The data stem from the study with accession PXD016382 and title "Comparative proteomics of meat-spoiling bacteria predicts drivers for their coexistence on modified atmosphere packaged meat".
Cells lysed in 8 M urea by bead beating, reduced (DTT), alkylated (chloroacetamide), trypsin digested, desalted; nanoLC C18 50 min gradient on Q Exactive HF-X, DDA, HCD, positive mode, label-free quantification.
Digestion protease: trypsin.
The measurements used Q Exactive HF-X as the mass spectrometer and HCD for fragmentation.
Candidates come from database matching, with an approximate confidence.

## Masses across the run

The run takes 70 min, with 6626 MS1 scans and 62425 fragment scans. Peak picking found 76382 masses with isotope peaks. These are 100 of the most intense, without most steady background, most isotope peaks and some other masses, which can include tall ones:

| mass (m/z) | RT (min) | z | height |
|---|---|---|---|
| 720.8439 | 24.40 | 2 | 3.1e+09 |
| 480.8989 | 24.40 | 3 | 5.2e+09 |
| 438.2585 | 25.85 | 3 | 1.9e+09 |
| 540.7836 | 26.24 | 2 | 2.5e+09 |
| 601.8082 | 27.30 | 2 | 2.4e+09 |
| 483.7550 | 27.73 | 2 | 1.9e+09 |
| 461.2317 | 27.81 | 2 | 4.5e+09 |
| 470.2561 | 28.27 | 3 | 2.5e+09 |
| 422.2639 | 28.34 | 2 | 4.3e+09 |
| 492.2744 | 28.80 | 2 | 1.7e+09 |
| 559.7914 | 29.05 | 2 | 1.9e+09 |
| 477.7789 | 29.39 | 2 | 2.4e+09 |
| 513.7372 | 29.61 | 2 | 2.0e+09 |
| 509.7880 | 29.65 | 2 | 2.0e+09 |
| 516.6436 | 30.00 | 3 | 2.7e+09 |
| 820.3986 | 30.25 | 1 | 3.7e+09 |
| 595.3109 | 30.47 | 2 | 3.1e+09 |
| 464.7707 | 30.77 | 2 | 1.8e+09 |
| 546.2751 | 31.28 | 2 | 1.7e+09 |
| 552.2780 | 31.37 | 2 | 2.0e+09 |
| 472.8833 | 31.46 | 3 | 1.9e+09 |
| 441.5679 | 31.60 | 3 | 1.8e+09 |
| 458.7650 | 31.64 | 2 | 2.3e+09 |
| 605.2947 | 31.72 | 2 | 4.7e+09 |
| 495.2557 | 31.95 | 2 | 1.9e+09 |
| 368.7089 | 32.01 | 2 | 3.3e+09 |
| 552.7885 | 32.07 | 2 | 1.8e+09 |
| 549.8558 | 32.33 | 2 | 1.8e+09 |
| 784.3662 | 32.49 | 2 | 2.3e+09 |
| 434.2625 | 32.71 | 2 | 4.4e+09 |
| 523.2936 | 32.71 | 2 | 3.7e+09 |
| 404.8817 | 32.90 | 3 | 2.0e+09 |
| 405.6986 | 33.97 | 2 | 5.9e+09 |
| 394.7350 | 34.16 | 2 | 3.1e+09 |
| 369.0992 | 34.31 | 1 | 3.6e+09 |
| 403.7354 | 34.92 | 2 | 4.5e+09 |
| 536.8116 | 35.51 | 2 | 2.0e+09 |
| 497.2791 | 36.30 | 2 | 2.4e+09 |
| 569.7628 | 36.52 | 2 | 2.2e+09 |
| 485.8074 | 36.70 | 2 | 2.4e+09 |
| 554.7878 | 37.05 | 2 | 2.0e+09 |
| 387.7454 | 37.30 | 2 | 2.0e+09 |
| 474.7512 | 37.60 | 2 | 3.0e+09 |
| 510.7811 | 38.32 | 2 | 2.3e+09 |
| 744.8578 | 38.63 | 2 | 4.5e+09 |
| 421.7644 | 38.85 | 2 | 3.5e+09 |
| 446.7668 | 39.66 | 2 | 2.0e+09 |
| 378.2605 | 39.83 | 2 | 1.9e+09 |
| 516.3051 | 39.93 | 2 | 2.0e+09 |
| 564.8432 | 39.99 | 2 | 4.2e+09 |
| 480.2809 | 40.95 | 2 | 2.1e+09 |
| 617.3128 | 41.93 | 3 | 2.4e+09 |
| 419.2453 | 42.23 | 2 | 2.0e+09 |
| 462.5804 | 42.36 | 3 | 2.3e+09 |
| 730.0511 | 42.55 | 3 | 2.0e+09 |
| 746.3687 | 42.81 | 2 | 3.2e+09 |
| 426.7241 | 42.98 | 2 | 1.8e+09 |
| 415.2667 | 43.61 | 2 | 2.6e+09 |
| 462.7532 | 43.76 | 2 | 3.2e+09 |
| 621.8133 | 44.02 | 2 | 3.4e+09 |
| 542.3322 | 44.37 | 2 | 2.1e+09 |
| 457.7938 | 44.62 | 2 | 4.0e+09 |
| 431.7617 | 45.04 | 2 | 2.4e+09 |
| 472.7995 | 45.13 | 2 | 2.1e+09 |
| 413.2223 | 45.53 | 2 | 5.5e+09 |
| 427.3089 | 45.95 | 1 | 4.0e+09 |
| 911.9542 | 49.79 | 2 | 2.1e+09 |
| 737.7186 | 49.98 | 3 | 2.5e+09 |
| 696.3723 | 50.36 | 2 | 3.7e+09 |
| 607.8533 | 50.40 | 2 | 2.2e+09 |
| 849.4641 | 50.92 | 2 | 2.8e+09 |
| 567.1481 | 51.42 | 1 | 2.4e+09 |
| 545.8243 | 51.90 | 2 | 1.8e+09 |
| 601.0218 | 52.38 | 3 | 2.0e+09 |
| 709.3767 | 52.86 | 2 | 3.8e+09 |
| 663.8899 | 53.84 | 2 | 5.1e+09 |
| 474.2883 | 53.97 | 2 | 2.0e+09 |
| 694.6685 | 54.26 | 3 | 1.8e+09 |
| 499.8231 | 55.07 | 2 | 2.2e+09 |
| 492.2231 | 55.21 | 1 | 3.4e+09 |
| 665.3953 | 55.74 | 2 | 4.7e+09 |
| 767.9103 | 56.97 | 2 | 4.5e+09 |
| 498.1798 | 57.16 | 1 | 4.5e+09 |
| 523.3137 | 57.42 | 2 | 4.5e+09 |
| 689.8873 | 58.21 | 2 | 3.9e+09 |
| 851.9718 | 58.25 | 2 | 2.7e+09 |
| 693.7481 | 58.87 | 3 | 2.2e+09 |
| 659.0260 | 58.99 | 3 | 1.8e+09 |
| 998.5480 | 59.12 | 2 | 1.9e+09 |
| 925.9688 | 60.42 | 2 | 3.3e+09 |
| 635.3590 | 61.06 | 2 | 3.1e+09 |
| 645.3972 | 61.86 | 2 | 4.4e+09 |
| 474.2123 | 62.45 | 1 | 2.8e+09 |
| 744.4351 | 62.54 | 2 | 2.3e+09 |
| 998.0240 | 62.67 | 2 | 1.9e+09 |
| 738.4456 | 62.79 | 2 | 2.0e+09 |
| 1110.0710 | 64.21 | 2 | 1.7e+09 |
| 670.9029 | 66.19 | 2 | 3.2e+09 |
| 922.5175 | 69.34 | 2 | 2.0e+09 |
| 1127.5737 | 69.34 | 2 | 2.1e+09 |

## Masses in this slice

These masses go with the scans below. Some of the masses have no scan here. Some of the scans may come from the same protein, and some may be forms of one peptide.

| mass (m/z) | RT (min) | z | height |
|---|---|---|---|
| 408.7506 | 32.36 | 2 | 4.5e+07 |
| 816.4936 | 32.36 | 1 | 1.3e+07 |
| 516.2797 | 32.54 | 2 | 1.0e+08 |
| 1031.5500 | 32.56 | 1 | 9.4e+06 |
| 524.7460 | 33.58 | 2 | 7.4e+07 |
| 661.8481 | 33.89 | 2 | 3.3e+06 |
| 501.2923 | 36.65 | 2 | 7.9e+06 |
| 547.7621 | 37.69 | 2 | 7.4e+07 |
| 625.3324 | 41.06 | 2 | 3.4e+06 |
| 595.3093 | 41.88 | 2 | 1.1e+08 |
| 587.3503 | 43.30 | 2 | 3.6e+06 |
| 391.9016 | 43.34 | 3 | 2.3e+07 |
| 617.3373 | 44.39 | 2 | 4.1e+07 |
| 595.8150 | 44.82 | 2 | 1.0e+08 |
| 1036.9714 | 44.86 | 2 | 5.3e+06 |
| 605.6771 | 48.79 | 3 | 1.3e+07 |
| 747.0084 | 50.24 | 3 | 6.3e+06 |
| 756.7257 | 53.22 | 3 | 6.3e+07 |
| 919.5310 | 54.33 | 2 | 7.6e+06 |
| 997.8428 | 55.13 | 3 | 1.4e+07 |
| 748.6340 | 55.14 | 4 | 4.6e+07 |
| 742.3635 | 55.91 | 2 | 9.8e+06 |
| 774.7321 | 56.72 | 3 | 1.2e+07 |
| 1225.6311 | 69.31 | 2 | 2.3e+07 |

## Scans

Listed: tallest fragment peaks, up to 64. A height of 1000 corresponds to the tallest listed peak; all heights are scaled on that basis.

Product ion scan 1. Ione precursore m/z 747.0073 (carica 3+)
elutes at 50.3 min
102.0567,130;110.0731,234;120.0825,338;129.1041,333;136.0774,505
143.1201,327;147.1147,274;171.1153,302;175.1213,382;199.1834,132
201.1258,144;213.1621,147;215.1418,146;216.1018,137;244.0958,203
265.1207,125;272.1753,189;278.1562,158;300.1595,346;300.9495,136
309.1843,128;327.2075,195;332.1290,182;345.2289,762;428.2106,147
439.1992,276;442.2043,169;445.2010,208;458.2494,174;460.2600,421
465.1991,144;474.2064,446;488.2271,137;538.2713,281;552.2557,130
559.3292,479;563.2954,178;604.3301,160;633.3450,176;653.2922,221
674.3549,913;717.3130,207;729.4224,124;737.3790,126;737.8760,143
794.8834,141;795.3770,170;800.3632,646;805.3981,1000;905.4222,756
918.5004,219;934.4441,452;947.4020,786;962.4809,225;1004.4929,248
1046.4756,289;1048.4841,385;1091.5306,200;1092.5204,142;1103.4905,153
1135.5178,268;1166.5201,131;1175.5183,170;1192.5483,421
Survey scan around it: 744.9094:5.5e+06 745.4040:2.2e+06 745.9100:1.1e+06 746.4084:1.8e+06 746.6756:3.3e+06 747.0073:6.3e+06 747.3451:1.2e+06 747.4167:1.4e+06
Best candidate: SDVHVDFM[Oxidation]VGSNEMDVDGIR via the M+1 peak
Conf.: very high
Fragment ions:
175.12 y1
345.23 y3
460.26 y4
559.33 y5
674.35 y6
805.40 y7
934.44 y8
1048.48 y9
1135.52 y10
1192.55 y11
439.20 b4
538.27 b5
653.29 b6
800.36 b7
947.40 b8
474.21 b8++
1046.48 b9
1103.49 b10
552.26 b10++
717.31 b13++
1175.52 y11-NH3
465.20 b8-H2O++
143.12 internal-GI-CO
171.12 internal-GI
216.10 internal-NE-CO
244.10 internal-NE
102.06 Imm-E
110.07 Imm-H
120.08 Imm-F

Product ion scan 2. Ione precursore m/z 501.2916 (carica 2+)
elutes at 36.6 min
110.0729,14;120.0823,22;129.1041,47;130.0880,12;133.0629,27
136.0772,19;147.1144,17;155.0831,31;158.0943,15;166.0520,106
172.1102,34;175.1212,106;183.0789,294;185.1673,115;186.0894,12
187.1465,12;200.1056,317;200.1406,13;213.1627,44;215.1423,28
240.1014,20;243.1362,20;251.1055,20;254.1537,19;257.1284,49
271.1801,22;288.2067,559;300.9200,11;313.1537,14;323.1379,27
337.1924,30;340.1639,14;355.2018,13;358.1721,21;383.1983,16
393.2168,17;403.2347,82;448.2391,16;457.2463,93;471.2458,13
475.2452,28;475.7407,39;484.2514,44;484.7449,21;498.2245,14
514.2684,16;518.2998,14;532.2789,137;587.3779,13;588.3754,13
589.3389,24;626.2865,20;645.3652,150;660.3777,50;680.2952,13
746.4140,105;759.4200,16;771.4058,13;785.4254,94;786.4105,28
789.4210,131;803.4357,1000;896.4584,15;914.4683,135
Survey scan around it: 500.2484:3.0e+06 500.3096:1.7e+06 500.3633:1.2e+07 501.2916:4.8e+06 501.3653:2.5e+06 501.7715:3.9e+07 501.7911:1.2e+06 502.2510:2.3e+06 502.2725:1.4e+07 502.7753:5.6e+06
Best candidate: VIEAATEIR
Conf.: very high
Fragment ions:
175.12 y1
288.21 y2
518.30 y4
589.34 y5
660.38 y6
789.42 y7
213.16 b2
158.09 y1-NH3
271.18 y2-NH3
771.41 y7-H2O
185.17 a2
Looks chimeric with: AQGTLEDLR, 2+, precursor 501.77. Ions: b2 200.11, b3 257.13, y3 403.23, y4 532.28, y5 645.37, y6 746.41, y7 803.44

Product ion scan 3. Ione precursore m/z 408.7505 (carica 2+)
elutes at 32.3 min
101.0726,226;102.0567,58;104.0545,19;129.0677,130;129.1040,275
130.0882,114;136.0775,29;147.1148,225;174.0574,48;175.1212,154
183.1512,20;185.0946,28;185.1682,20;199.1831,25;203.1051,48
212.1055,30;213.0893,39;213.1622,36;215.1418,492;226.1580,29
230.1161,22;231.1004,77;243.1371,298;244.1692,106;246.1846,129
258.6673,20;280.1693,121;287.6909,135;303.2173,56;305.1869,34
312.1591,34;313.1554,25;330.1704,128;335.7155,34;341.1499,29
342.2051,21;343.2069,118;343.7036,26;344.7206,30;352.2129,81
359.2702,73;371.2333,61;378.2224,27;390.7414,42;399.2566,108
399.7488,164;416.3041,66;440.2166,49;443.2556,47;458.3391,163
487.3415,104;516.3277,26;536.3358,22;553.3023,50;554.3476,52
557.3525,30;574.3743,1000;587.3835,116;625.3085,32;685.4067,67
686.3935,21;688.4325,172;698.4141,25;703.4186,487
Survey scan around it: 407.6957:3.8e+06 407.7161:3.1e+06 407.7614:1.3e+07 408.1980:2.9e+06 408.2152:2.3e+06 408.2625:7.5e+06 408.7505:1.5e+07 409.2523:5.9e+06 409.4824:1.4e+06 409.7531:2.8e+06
Best candidate: GATEVIVK
Conf.: very high
Fragment ions:
147.11 y1
246.18 y2
359.27 y3
458.34 y4
587.38 y5
688.43 y6
344.72 y6++
129.07 b2
230.12 b3
129.10 y1-H2O
130.09 y1-NH3
335.72 y6-H2O++
371.23 y7-H2O++
212.11 b3-H2O
341.15 b4-H2O
440.22 b5-H2O
553.30 b6-H2O
101.07 a2
399.75 prec-H2O++
312.16 internal-TEV-H2O
330.17 internal-TEV
342.21 internal-EVI
443.26 internal-TEVI
102.06 Imm-E

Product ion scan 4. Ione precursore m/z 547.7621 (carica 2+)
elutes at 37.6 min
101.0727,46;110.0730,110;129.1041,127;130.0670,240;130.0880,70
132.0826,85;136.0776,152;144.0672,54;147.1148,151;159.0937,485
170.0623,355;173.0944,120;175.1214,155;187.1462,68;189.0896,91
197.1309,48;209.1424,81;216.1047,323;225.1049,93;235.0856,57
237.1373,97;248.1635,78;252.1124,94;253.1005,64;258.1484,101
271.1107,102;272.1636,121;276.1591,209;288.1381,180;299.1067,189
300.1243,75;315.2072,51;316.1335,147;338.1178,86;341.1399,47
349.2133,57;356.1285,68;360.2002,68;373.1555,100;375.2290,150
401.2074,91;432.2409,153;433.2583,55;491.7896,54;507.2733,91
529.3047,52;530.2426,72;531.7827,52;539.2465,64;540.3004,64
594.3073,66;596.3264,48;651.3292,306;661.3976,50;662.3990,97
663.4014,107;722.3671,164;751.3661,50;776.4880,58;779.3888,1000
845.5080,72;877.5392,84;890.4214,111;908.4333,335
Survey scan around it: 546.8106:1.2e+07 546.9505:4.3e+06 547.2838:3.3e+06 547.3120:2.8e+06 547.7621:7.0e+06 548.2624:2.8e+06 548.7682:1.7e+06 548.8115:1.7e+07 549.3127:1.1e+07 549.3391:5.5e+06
Best candidate: WEGAGSFNAR
Conf.: very high
Fragment ions:
175.12 y1
360.20 y3
507.27 y4
594.31 y5
651.33 y6
722.37 y7
779.39 y8
908.43 y9
316.13 b2
373.16 b3
890.42 y9-H2O
288.14 a2
539.25 prec-NH3++
159.09 Imm-W

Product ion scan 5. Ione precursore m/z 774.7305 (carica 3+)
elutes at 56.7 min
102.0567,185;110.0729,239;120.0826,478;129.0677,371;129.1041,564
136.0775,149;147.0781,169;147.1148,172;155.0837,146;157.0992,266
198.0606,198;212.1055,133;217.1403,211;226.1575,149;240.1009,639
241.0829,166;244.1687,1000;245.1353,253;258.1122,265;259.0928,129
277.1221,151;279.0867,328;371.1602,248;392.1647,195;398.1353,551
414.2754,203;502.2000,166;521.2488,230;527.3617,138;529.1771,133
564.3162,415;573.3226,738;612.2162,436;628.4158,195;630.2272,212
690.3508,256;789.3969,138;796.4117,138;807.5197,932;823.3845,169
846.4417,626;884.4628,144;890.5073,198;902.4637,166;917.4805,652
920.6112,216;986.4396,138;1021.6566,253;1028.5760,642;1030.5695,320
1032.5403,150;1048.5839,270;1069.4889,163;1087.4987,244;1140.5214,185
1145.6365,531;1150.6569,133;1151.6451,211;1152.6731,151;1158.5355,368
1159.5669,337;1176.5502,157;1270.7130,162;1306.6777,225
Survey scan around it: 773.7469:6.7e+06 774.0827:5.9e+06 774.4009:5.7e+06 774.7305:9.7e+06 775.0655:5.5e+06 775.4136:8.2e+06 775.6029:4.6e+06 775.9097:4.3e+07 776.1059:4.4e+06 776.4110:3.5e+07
Best candidate: EQFDALHYTAPGTDFTIGLPK via the M+1 peak
Conf.: high
Fragment ions:
147.11 y1
244.17 y2
414.28 y4
527.36 y5
628.42 y6
890.51 y8
1048.58 y10
1145.64 y11
573.32 y11++
1032.54 y19++
258.11 b2
1176.55 b10
129.10 y1-H2O
226.16 y2-H2O
1030.57 y10-H2O
564.32 y11-H2O++
240.10 b2-H2O
241.08 b2-NH3
502.20 b4-H2O
823.38 b7-H2O
1087.50 b9-H2O
1158.54 b10-H2O
102.06 a1
155.08 internal-PG
371.16 internal-PGTD
110.07 Imm-H
120.08 Imm-F
136.08 Imm-Y

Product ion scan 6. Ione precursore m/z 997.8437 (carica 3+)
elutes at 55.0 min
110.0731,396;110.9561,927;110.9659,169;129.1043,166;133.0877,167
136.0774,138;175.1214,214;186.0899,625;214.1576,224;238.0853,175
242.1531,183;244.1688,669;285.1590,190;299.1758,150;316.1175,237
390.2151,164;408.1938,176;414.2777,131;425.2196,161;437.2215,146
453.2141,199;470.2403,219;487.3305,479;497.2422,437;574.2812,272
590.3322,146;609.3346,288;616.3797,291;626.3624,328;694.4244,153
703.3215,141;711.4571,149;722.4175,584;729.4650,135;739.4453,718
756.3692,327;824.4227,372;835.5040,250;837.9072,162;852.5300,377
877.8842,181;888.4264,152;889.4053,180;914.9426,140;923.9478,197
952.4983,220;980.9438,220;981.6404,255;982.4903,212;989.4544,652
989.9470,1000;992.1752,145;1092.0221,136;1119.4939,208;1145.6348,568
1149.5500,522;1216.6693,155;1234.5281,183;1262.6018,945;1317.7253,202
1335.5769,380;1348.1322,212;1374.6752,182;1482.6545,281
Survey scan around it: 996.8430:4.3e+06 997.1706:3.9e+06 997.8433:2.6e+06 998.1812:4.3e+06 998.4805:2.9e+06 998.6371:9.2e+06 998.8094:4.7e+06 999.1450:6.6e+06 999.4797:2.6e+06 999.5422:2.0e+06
Best candidate: ADELNKEQFDALHYTAPGTDFTIGLPK
Conf.: high
Fragment ions:
244.17 y2
414.28 y4
1145.63 y11
1216.67 y12
1317.73 y13
316.12 b3
1374.68 b12
756.37 b13++
837.91 b14++
888.43 b15++
923.95 b16++
129.10 y1-H2O
914.94 b16-H2O++
992.18 prec-NH3+++
110.07 Imm-H
136.08 Imm-Y
Looks chimeric with: ANLGNPEPFFAHESETNWQSFTVTNR, 3+, precursor 998.48. Ions: y1 175.12, b2 186.09, b3 299.18, y3 390.22, b5 470.24, y5 590.33, y8 952.50

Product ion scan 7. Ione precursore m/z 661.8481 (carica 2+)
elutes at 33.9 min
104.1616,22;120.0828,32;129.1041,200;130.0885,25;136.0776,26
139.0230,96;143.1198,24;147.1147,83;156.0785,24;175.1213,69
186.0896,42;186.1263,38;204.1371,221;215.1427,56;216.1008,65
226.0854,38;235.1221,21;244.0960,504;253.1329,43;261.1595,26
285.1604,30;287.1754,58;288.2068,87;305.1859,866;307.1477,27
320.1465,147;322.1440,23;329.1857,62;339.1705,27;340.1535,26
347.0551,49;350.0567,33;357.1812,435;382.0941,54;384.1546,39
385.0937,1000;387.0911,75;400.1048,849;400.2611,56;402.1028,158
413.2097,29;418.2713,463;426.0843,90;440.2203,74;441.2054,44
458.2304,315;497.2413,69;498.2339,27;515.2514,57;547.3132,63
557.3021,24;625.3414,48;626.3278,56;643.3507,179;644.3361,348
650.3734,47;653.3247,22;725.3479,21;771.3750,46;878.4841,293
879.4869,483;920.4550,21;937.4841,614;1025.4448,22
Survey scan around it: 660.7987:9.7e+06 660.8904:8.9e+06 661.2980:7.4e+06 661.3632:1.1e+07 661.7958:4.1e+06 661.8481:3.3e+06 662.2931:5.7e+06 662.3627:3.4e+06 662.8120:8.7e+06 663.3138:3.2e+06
Best candidate: unidentified

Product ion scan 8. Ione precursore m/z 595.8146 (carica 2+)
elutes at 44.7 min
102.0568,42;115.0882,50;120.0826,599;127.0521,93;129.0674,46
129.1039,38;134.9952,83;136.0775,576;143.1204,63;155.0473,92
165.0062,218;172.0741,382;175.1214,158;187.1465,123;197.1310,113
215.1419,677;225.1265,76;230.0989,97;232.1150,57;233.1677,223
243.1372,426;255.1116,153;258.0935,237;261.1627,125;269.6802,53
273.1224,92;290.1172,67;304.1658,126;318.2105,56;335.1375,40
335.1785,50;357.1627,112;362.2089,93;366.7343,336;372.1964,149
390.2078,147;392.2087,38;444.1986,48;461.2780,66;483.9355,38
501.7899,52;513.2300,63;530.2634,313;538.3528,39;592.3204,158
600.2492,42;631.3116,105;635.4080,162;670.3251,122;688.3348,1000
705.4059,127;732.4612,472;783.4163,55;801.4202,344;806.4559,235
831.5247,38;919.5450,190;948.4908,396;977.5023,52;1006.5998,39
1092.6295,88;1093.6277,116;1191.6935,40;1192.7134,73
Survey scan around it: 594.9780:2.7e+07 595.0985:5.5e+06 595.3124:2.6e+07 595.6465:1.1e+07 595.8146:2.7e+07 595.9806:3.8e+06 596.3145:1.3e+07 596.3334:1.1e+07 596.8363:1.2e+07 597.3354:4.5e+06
Best candidate: EIFLGTPEER
Conf.: very high
Fragment ions:
175.12 y1
304.17 y2
530.26 y4
631.31 y5
688.33 y6
801.42 y7
948.49 y8
243.14 b2
390.21 b3
670.33 y6-H2O
783.42 y7-H2O
392.21 y7-H2O++
225.13 b2-H2O
372.20 b3-H2O
102.06 a1
215.14 a2
362.21 a3
233.17 internal-IF-CO
261.16 internal-IF
120.08 Imm-F
Looks chimeric with: GNYPC[Carbamidomethyl]VSSSVPPHLLR, 3+, precursor 594.98. Ions: b2 172.07, b3 335.14, y4 538.35, y5 635.41, y6 732.46, y7 831.52, y10 1092.63, y11 1191.69

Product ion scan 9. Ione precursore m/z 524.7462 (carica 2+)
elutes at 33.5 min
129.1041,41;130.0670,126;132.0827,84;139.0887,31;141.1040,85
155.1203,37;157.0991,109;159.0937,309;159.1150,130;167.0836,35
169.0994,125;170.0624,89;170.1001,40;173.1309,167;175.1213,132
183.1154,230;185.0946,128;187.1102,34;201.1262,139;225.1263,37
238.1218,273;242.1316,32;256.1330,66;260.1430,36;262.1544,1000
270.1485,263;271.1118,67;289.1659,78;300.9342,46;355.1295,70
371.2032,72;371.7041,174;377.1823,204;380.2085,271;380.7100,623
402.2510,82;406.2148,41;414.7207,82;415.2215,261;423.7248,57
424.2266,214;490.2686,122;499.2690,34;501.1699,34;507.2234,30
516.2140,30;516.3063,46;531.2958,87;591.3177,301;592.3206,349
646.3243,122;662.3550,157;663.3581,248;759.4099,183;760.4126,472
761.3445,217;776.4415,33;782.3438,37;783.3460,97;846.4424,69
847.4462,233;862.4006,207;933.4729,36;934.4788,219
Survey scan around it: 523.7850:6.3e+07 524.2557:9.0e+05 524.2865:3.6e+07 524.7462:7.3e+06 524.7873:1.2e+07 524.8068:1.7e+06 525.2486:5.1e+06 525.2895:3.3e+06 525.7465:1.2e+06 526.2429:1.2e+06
Best candidate: WTDDEINR
Conf.: high
Fragment ions:
175.12 y1
289.17 y2
402.25 y3
531.30 y4
646.32 y5
862.40 y7
260.14 a2
159.09 Imm-W

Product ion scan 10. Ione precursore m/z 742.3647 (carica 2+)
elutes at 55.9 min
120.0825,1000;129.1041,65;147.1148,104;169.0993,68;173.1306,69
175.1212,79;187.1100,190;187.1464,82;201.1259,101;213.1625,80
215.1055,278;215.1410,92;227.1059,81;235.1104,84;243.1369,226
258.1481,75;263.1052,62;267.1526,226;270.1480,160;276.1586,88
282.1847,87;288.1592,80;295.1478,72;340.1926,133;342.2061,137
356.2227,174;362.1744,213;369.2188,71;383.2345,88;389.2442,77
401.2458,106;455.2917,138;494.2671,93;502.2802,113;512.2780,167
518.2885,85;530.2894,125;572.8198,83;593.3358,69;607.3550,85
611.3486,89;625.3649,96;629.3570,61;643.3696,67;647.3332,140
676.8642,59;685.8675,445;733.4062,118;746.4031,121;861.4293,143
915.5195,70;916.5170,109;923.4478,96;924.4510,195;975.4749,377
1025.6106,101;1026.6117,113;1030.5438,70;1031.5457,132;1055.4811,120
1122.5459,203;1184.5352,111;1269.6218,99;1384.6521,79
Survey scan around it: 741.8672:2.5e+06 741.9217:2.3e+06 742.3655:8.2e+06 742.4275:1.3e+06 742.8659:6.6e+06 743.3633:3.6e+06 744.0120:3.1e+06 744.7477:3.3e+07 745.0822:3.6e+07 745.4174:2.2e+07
Best candidate: VDFFNDVEEIEK
Conf.: very high
Fragment ions:
147.11 y1
276.16 y2
389.24 y3
518.29 y4
647.33 y5
746.40 y6
861.43 y7
975.47 y8
1122.55 y9
1269.62 y10
1384.65 y11
215.11 b2
362.17 b3
129.10 y1-H2O
258.15 y2-H2O
187.11 a2
120.08 Imm-F

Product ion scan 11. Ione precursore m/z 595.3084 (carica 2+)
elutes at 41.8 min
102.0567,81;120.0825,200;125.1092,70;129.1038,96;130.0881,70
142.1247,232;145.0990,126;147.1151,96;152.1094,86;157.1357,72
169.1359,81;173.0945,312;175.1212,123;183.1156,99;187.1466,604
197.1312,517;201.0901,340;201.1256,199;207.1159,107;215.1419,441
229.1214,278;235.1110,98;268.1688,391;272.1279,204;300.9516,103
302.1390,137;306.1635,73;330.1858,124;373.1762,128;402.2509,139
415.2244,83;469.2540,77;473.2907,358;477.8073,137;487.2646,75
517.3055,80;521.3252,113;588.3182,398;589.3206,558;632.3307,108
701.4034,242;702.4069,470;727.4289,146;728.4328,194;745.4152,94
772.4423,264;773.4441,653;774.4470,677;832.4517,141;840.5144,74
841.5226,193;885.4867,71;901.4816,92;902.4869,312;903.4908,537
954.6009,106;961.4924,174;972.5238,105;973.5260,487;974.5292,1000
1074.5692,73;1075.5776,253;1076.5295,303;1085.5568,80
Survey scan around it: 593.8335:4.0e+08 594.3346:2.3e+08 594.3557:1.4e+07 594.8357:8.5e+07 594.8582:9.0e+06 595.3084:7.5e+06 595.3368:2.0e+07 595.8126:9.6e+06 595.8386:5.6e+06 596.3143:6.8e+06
Best candidate: IDESLDQLEK
Conf.: moderate
Lower-ranked matches: IDESIDQIEK [very low]
The I/L forms fit the peaks equally well.
Fragment ions for the first candidate:
147.12 y1
517.31 y4
632.33 y5
745.42 y6
832.45 y7
961.49 y8
1076.53 y9
229.12 b2
129.10 y1-H2O
130.09 y1-NH3
201.13 a2
102.06 Imm-E
Looks chimeric with: LTAEAIDAGGIR, 2+, precursor 593.83. Ions: y1 175.12, b2 215.14, y4 402.25, b4 415.22, y5 473.29, y6 588.32, y7 701.40, y8 772.44, y9 901.48, y10 972.52

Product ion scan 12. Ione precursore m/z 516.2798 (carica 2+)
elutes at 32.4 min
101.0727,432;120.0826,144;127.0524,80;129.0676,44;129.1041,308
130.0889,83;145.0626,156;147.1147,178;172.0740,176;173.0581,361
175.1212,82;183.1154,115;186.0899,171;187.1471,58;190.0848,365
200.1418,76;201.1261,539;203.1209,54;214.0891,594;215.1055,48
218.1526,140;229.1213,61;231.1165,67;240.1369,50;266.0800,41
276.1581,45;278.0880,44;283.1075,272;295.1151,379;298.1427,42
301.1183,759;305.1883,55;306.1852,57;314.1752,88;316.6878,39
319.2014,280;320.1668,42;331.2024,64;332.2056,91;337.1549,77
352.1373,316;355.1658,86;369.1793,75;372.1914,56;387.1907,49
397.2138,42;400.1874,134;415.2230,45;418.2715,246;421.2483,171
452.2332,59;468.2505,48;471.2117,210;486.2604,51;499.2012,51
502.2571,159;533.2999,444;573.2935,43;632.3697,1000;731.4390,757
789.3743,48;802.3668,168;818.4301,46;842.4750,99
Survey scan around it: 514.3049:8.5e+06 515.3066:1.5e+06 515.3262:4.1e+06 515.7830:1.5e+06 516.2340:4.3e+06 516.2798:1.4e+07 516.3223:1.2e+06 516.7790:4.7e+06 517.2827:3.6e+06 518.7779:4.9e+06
Best candidate: DGQVVDVTAK
Conf.: very high
Fragment ions:
147.11 y1
218.15 y2
319.20 y3
418.27 y4
533.30 y5
632.37 y6
316.69 y6++
731.44 y7
173.06 b2
301.12 b3
400.19 b4
129.10 y1-H2O
130.09 y1-NH3
200.14 y2-H2O
201.13 y2-NH3
842.48 y8-NH3
421.25 y8-H2O++
283.11 b3-H2O
145.06 a2
372.19 a4
186.09 internal-GQ
215.11 internal-VD
314.18 internal-VVD
387.19 internal-DVTA
415.22 internal-VDVT
101.07 Imm-Q

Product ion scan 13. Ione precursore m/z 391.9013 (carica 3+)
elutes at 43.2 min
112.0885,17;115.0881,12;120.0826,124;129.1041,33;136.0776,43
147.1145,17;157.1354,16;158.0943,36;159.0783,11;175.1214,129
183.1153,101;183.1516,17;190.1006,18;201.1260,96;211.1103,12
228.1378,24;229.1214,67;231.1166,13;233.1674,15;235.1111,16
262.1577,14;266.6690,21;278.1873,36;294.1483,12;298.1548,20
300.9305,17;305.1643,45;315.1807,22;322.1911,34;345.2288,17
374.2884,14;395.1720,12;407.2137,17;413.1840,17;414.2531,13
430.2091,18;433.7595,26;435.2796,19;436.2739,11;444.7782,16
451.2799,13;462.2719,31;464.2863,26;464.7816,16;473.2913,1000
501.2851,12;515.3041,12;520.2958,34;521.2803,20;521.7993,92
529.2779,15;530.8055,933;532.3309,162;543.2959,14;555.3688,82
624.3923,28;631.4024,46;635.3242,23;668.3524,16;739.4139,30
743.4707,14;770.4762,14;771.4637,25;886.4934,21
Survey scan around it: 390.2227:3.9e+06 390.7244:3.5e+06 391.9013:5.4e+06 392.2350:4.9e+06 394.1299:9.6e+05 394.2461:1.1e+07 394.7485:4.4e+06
Best candidate: LDGTRVPIFR
Conf.: very high
Fragment ions:
175.12 y1
322.19 y2
435.28 y3
532.33 y4
266.67 y4++
631.40 y5
444.78 y7++
473.29 y8++
530.81 y9++
229.12 b2
543.30 b5
739.41 b7
158.09 y1-NH3
305.16 y2-NH3
515.30 y4-NH3
770.48 y6-NH3
464.29 y8-H2O++
464.78 y8-NH3++
521.80 y9-H2O++
211.11 b2-H2O
201.13 a2
159.08 internal-GT
315.18 internal-GTR
414.25 internal-GTRV
430.21 internal-DGTR
112.09 Imm-R-NH3
120.08 Imm-F

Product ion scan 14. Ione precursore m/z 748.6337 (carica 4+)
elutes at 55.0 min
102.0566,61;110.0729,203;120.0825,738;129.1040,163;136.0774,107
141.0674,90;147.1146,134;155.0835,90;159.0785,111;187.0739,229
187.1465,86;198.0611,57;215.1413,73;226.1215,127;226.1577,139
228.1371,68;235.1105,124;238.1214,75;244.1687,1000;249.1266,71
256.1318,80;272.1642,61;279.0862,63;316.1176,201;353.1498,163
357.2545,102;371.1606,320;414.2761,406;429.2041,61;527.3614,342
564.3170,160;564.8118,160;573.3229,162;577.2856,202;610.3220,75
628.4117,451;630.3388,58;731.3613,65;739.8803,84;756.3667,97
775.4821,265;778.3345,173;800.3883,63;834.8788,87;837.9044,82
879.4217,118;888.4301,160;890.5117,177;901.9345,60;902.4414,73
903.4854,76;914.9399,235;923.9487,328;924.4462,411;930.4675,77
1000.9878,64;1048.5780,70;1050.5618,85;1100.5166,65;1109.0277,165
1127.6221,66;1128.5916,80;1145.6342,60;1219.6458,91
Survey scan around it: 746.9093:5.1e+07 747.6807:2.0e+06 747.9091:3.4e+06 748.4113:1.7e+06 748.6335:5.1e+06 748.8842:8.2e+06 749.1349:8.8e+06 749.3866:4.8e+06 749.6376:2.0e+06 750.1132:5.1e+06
The same neutral mass as scan 6, at another charge and at about the same time. The peaks in common include that scan's b3, b13++, b14++, b15++, b16++, y2, y4 and y11.
Best candidate: ADELNKEQFDALHYTAPGTDFTIGLPK
Conf.: very high
Fragment ions:
147.11 y1
244.17 y2
357.25 y3
414.28 y4
527.36 y5
628.41 y6
775.48 y7
890.51 y8
1048.58 y10
1145.63 y11
573.32 y11++
187.07 b2
316.12 b3
429.20 b4
800.39 b7
756.37 b13++
837.90 b14++
888.43 b15++
923.95 b16++
1000.99 b18++
1109.03 b20++
129.10 y1-H2O
226.16 y2-H2O
1127.62 y11-H2O
564.32 y11-H2O++
564.81 y11-NH3++
879.42 b15-H2O++
914.94 b16-H2O++
1100.52 b20-NH3++
159.08 a2
155.08 internal-PG
187.15 internal-TI-CO
215.14 internal-TI
226.12 internal-APG
228.14 internal-LN
238.12 internal-PGT-H2O
249.13 internal-FT
256.13 internal-PGT
272.16 internal-TIG
371.16 internal-PGTD
102.06 Imm-E
110.07 Imm-H
120.08 Imm-F
136.08 Imm-Y
924.45 b16++ M+1

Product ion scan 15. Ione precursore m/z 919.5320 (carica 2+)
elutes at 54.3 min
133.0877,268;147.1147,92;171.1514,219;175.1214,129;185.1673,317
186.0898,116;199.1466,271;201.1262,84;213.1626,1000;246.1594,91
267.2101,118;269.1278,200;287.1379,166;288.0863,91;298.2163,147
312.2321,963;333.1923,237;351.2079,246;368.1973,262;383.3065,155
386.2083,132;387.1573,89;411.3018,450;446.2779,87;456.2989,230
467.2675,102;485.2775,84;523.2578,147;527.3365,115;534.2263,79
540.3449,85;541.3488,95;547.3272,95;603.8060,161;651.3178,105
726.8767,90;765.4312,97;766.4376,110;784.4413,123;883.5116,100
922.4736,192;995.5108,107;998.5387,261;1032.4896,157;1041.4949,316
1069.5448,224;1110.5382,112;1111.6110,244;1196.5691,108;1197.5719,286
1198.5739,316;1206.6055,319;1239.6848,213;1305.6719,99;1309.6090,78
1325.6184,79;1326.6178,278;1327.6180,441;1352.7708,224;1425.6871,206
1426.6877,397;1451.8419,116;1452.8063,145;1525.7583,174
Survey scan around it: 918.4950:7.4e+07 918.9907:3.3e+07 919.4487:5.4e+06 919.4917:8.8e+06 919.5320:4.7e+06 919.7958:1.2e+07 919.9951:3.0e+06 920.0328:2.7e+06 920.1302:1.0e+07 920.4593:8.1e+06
Best candidate: GQTVVLQIDVEQAPLAR via the M+1 peak
Conf.: very high
Fragment ions:
175.12 y1
246.16 y2
456.30 y4
527.34 y5
784.44 y7
883.51 y8
998.54 y9
1239.68 y11
1352.77 y12
1451.84 y13
186.09 b2
287.14 b3
386.21 b4
485.28 b5
766.44 y7-H2O
269.13 b3-H2O
368.20 b4-H2O
467.27 b5-H2O
312.23 internal-VVL

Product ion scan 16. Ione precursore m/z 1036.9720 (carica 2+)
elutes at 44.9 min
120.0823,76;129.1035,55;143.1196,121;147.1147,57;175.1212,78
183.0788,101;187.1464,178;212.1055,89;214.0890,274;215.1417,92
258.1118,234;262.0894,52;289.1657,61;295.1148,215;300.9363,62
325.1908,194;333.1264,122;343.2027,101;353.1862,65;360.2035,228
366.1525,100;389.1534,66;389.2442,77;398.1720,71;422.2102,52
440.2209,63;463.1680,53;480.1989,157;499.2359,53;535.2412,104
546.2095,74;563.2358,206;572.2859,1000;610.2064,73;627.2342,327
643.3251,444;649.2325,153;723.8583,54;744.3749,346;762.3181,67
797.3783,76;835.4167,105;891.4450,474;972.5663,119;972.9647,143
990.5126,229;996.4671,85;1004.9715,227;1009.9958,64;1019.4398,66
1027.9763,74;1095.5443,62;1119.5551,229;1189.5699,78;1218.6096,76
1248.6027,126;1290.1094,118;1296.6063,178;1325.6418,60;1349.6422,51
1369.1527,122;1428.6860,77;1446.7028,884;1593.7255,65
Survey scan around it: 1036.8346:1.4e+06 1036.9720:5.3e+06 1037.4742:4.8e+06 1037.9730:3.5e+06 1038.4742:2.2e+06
Best candidate: FM[Oxidation]ANM[Oxidation]PTEEVFTAPDANR
Conf.: very high
Fragment ions:
175.12 y1
289.17 y2
360.20 y3
572.29 y5
643.33 y6
744.37 y7
891.45 y8
990.51 y9
1119.56 y10
1248.60 y11
1349.64 y12
1446.70 y13
723.86 y13++
797.38 y14++
295.11 b2
366.15 b3
480.20 b4
627.23 b5
1428.69 y13-H2O
463.17 b4-NH3
563.24 b5-CH4SO
610.21 b5-NH3
1004.97 prec-CH4SO++
262.09 internal-NM[Oxidation]
333.13 internal-M[Oxidation]AN
398.17 internal-PDAN
120.08 Imm-F

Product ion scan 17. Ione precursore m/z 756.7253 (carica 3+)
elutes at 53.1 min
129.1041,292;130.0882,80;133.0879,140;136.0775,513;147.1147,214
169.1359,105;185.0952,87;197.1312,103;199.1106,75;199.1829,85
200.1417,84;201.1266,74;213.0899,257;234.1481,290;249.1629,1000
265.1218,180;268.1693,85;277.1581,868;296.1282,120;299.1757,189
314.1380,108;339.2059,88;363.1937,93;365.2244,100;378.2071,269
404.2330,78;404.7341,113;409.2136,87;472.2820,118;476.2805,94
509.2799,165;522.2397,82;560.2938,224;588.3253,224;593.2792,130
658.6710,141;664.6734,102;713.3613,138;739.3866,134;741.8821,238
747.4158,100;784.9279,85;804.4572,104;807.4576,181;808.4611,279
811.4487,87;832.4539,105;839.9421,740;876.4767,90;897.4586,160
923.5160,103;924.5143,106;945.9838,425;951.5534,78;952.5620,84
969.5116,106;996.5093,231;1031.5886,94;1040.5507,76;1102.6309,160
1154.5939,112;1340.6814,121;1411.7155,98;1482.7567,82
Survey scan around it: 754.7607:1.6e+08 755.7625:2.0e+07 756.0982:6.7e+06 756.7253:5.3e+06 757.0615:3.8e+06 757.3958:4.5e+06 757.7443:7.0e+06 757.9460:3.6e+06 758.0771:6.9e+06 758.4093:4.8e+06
Best candidate: IYTPDPVAAWNAHDQLLESK
Conf.: very high
Fragment ions:
147.11 y1
234.15 y2
363.19 y3
476.28 y4
832.45 y7
969.51 y8
1040.55 y9
1154.59 y10
1340.68 y11
1411.72 y12
1482.76 y13
741.88 y13++
839.94 y15++
897.46 y16++
945.98 y17++
996.51 y18++
664.67 y18+++
277.16 b2
378.21 b3
129.10 y1-H2O
130.09 y1-NH3
249.16 a2
169.14 internal-PV-CO
185.10 internal-PD-CO
197.13 internal-PV
199.11 internal-TP
213.09 internal-PD
265.12 internal-YT
268.17 internal-PVA
296.13 internal-TPD-H2O
314.14 internal-TPD
339.21 internal-PVAA
409.21 internal-PDPV
136.08 Imm-Y

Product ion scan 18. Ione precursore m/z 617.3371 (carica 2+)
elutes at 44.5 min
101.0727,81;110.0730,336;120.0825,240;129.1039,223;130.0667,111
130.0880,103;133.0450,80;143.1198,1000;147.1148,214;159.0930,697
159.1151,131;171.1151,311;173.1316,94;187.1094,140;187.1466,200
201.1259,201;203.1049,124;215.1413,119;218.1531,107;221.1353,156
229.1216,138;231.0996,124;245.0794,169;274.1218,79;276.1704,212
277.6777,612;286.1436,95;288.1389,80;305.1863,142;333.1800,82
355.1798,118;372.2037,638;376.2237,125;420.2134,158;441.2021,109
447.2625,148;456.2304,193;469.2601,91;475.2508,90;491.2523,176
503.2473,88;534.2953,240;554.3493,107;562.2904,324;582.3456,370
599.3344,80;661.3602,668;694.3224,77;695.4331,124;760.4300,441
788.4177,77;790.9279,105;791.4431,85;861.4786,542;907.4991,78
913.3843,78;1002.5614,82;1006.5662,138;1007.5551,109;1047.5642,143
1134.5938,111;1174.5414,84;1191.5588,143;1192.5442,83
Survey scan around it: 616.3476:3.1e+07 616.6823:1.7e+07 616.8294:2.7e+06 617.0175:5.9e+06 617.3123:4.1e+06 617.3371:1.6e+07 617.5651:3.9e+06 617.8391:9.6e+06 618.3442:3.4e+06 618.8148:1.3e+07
Best candidate: VSWTVVAASGEK
Conf.: very high
Fragment ions:
147.11 y1
333.18 y3
420.21 y4
491.25 y5
562.29 y6
661.36 y7
760.43 y8
861.48 y9
1047.56 y10
1134.59 y11
187.11 b2
129.10 y1-H2O
130.09 y1-NH3
372.20 y8-NH3++
355.18 b3-H2O
456.23 b4-H2O
159.12 a2
159.09 Imm-W

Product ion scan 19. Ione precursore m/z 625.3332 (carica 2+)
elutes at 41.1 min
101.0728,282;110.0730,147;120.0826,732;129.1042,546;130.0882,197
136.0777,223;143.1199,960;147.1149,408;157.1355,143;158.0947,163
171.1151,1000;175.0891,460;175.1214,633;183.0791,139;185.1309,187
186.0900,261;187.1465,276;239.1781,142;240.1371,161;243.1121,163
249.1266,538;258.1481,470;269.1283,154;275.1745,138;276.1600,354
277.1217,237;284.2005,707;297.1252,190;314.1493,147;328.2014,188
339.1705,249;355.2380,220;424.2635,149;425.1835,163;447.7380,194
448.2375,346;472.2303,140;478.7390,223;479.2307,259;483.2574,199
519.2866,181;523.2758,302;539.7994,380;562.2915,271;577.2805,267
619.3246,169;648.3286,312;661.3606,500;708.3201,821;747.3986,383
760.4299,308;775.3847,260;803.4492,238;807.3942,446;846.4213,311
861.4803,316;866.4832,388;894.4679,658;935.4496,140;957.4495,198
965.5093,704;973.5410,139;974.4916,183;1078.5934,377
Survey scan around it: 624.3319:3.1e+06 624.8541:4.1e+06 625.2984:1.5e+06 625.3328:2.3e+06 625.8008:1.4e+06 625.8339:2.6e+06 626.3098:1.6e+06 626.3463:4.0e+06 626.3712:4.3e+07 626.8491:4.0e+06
Against scan 18, this peptide measures about 15.99 Da heavier. Shared peaks include that scan's y1, y6, y7, y8 and y9.
Best candidate: VSW[Oxidation]TVVAASGEK
Conf.: moderate
Fragment ions:
147.11 y1
276.16 y2
562.29 y6
661.36 y7
760.43 y8
861.48 y9
129.10 y1-H2O
130.09 y1-NH3
258.15 y2-H2O
523.28 y10-H2O++
472.23 b4-H2O

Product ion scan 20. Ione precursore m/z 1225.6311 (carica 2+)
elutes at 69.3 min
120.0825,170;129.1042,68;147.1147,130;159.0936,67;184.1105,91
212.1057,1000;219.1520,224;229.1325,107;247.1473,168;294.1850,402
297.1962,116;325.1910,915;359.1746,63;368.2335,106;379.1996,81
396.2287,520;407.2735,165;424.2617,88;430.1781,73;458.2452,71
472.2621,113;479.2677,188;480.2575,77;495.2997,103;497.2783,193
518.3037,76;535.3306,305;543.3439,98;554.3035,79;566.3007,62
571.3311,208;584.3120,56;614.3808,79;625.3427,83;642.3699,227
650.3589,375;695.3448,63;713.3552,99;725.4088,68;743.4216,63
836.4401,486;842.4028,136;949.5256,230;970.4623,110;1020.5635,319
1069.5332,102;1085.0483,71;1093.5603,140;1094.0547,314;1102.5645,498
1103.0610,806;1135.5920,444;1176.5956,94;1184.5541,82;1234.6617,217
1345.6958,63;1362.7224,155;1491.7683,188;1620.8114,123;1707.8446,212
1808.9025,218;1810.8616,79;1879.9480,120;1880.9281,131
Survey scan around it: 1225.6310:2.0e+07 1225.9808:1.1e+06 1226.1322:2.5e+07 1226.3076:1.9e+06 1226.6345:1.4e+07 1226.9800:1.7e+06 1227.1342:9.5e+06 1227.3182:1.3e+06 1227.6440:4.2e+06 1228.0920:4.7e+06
Best candidate: VFPNLATSEEQVDALWDQIFK
Conf.: very high
Fragment ions:
147.11 y1
294.19 y2
407.27 y3
535.33 y4
650.36 y5
836.44 y6
949.53 y7
1020.56 y8
1135.59 y9
1234.66 y10
1362.72 y11
1491.77 y12
1620.81 y13
1707.84 y14
1808.90 y15
1102.56 y19++
247.15 b2
458.25 b4
571.33 b5
642.37 b6
743.42 b7
129.10 y1-H2O
518.30 y4-NH3
1345.70 y11-NH3
1093.56 y19-H2O++
1094.05 y19-NH3++
554.30 b5-NH3
625.34 b6-NH3
725.41 b7-H2O
219.15 a2
184.11 internal-PN-CO
212.11 internal-PN
325.19 internal-PNL
359.17 internal-FPN
396.23 internal-PNLA
430.18 internal-WDQ
472.26 internal-FPNL
497.28 internal-PNLAT
584.31 internal-PNLATS
120.08 Imm-F
159.09 Imm-W
1103.06 y19++ M+1

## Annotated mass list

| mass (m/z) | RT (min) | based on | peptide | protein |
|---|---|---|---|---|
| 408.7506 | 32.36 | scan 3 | GATEVIVK | Aminopeptidase (A0AAW9JPS3) |
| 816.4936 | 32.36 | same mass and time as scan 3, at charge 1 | GATEVIVK | Aminopeptidase (A0AAW9JPS3) |
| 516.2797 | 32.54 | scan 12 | DGQVVDVTAK | Aminopeptidase (A0AAW9JPS3) |
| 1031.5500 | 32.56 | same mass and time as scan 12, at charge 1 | DGQVVDVTAK | Aminopeptidase (A0AAW9JPS3) |
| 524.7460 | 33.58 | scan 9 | WTDDEINR | Aminopeptidase (A0AAW9JPS3) |
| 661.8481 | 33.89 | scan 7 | not assigned | - |
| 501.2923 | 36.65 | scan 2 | VIEAATEIR | aroD |
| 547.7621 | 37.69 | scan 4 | WEGAGSFNAR | Aminopeptidase (A0AAW9JPS3) |
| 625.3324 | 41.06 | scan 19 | VSW[Oxidation]TVVAASGEK (uncertain) | Aminopeptidase (A0AAW9JPS3), if the peptide is right |
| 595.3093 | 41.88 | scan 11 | IDESLDQLEK (I or L uncertain) | Aminopeptidase (A0AAW9JPS3) |
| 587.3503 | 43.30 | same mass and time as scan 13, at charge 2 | LDGTRVPIFR | Aminopeptidase (A0AAW9JPS3) |
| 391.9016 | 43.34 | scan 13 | LDGTRVPIFR | Aminopeptidase (A0AAW9JPS3) |
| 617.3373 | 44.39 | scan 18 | VSWTVVAASGEK | Aminopeptidase (A0AAW9JPS3) |
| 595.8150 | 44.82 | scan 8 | EIFLGTPEER | Aminopeptidase (A0AAW9JPS3) |
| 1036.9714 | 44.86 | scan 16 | FM[Oxidation]ANM[Oxidation]PTEEVFTAPDANR | Aminopeptidase (A0AAW9JPS3) |
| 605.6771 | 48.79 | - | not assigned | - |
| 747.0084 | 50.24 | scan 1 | SDVHVDFM[Oxidation]VGSNEMDVDGIR via the M+1 peak | Aminopeptidase (A0AAW9JPS3) |
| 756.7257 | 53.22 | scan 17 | IYTPDPVAAWNAHDQLLESK | Aminopeptidase (A0AAW9JPS3) |
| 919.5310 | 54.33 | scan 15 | GQTVVLQIDVEQAPLAR via the M+1 peak | Aminopeptidase (A0AAW9JPS3) |
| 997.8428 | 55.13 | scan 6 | ADELNKEQFDALHYTAPGTDFTIGLPK | Aminopeptidase (A0AAW9JPS3) |
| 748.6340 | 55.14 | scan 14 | ADELNKEQFDALHYTAPGTDFTIGLPK | Aminopeptidase (A0AAW9JPS3) |
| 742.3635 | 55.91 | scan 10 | VDFFNDVEEIEK | aroD |
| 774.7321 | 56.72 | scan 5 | EQFDALHYTAPGTDFTIGLPK via the M+1 peak | Aminopeptidase (A0AAW9JPS3) |
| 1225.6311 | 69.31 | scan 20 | VFPNLATSEEQVDALWDQIFK | Aminopeptidase (A0AAW9JPS3) |

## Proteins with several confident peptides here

- Scans 1, 3, 4, 5, 6, 8, 9, 11, 12, 13, 14, 15, 16, 17, 18 and 20: 15 peptides of Aminopeptidase (RAK27_08265, A0AAW9JPS3). These scans cover residues 27-43, 53-78, 87-96, 142-153, 158-178, 182-228, 232-241, 245-262, 289-298 and 378-407 of its 412 residues. Scan 19 may belong here too.
- Scans 2 and 10: 2 peptides of 3-dehydroquinate dehydratase (aroD, A0AAW9JTN6). These scans cover residues 49-69 of its 253 residues.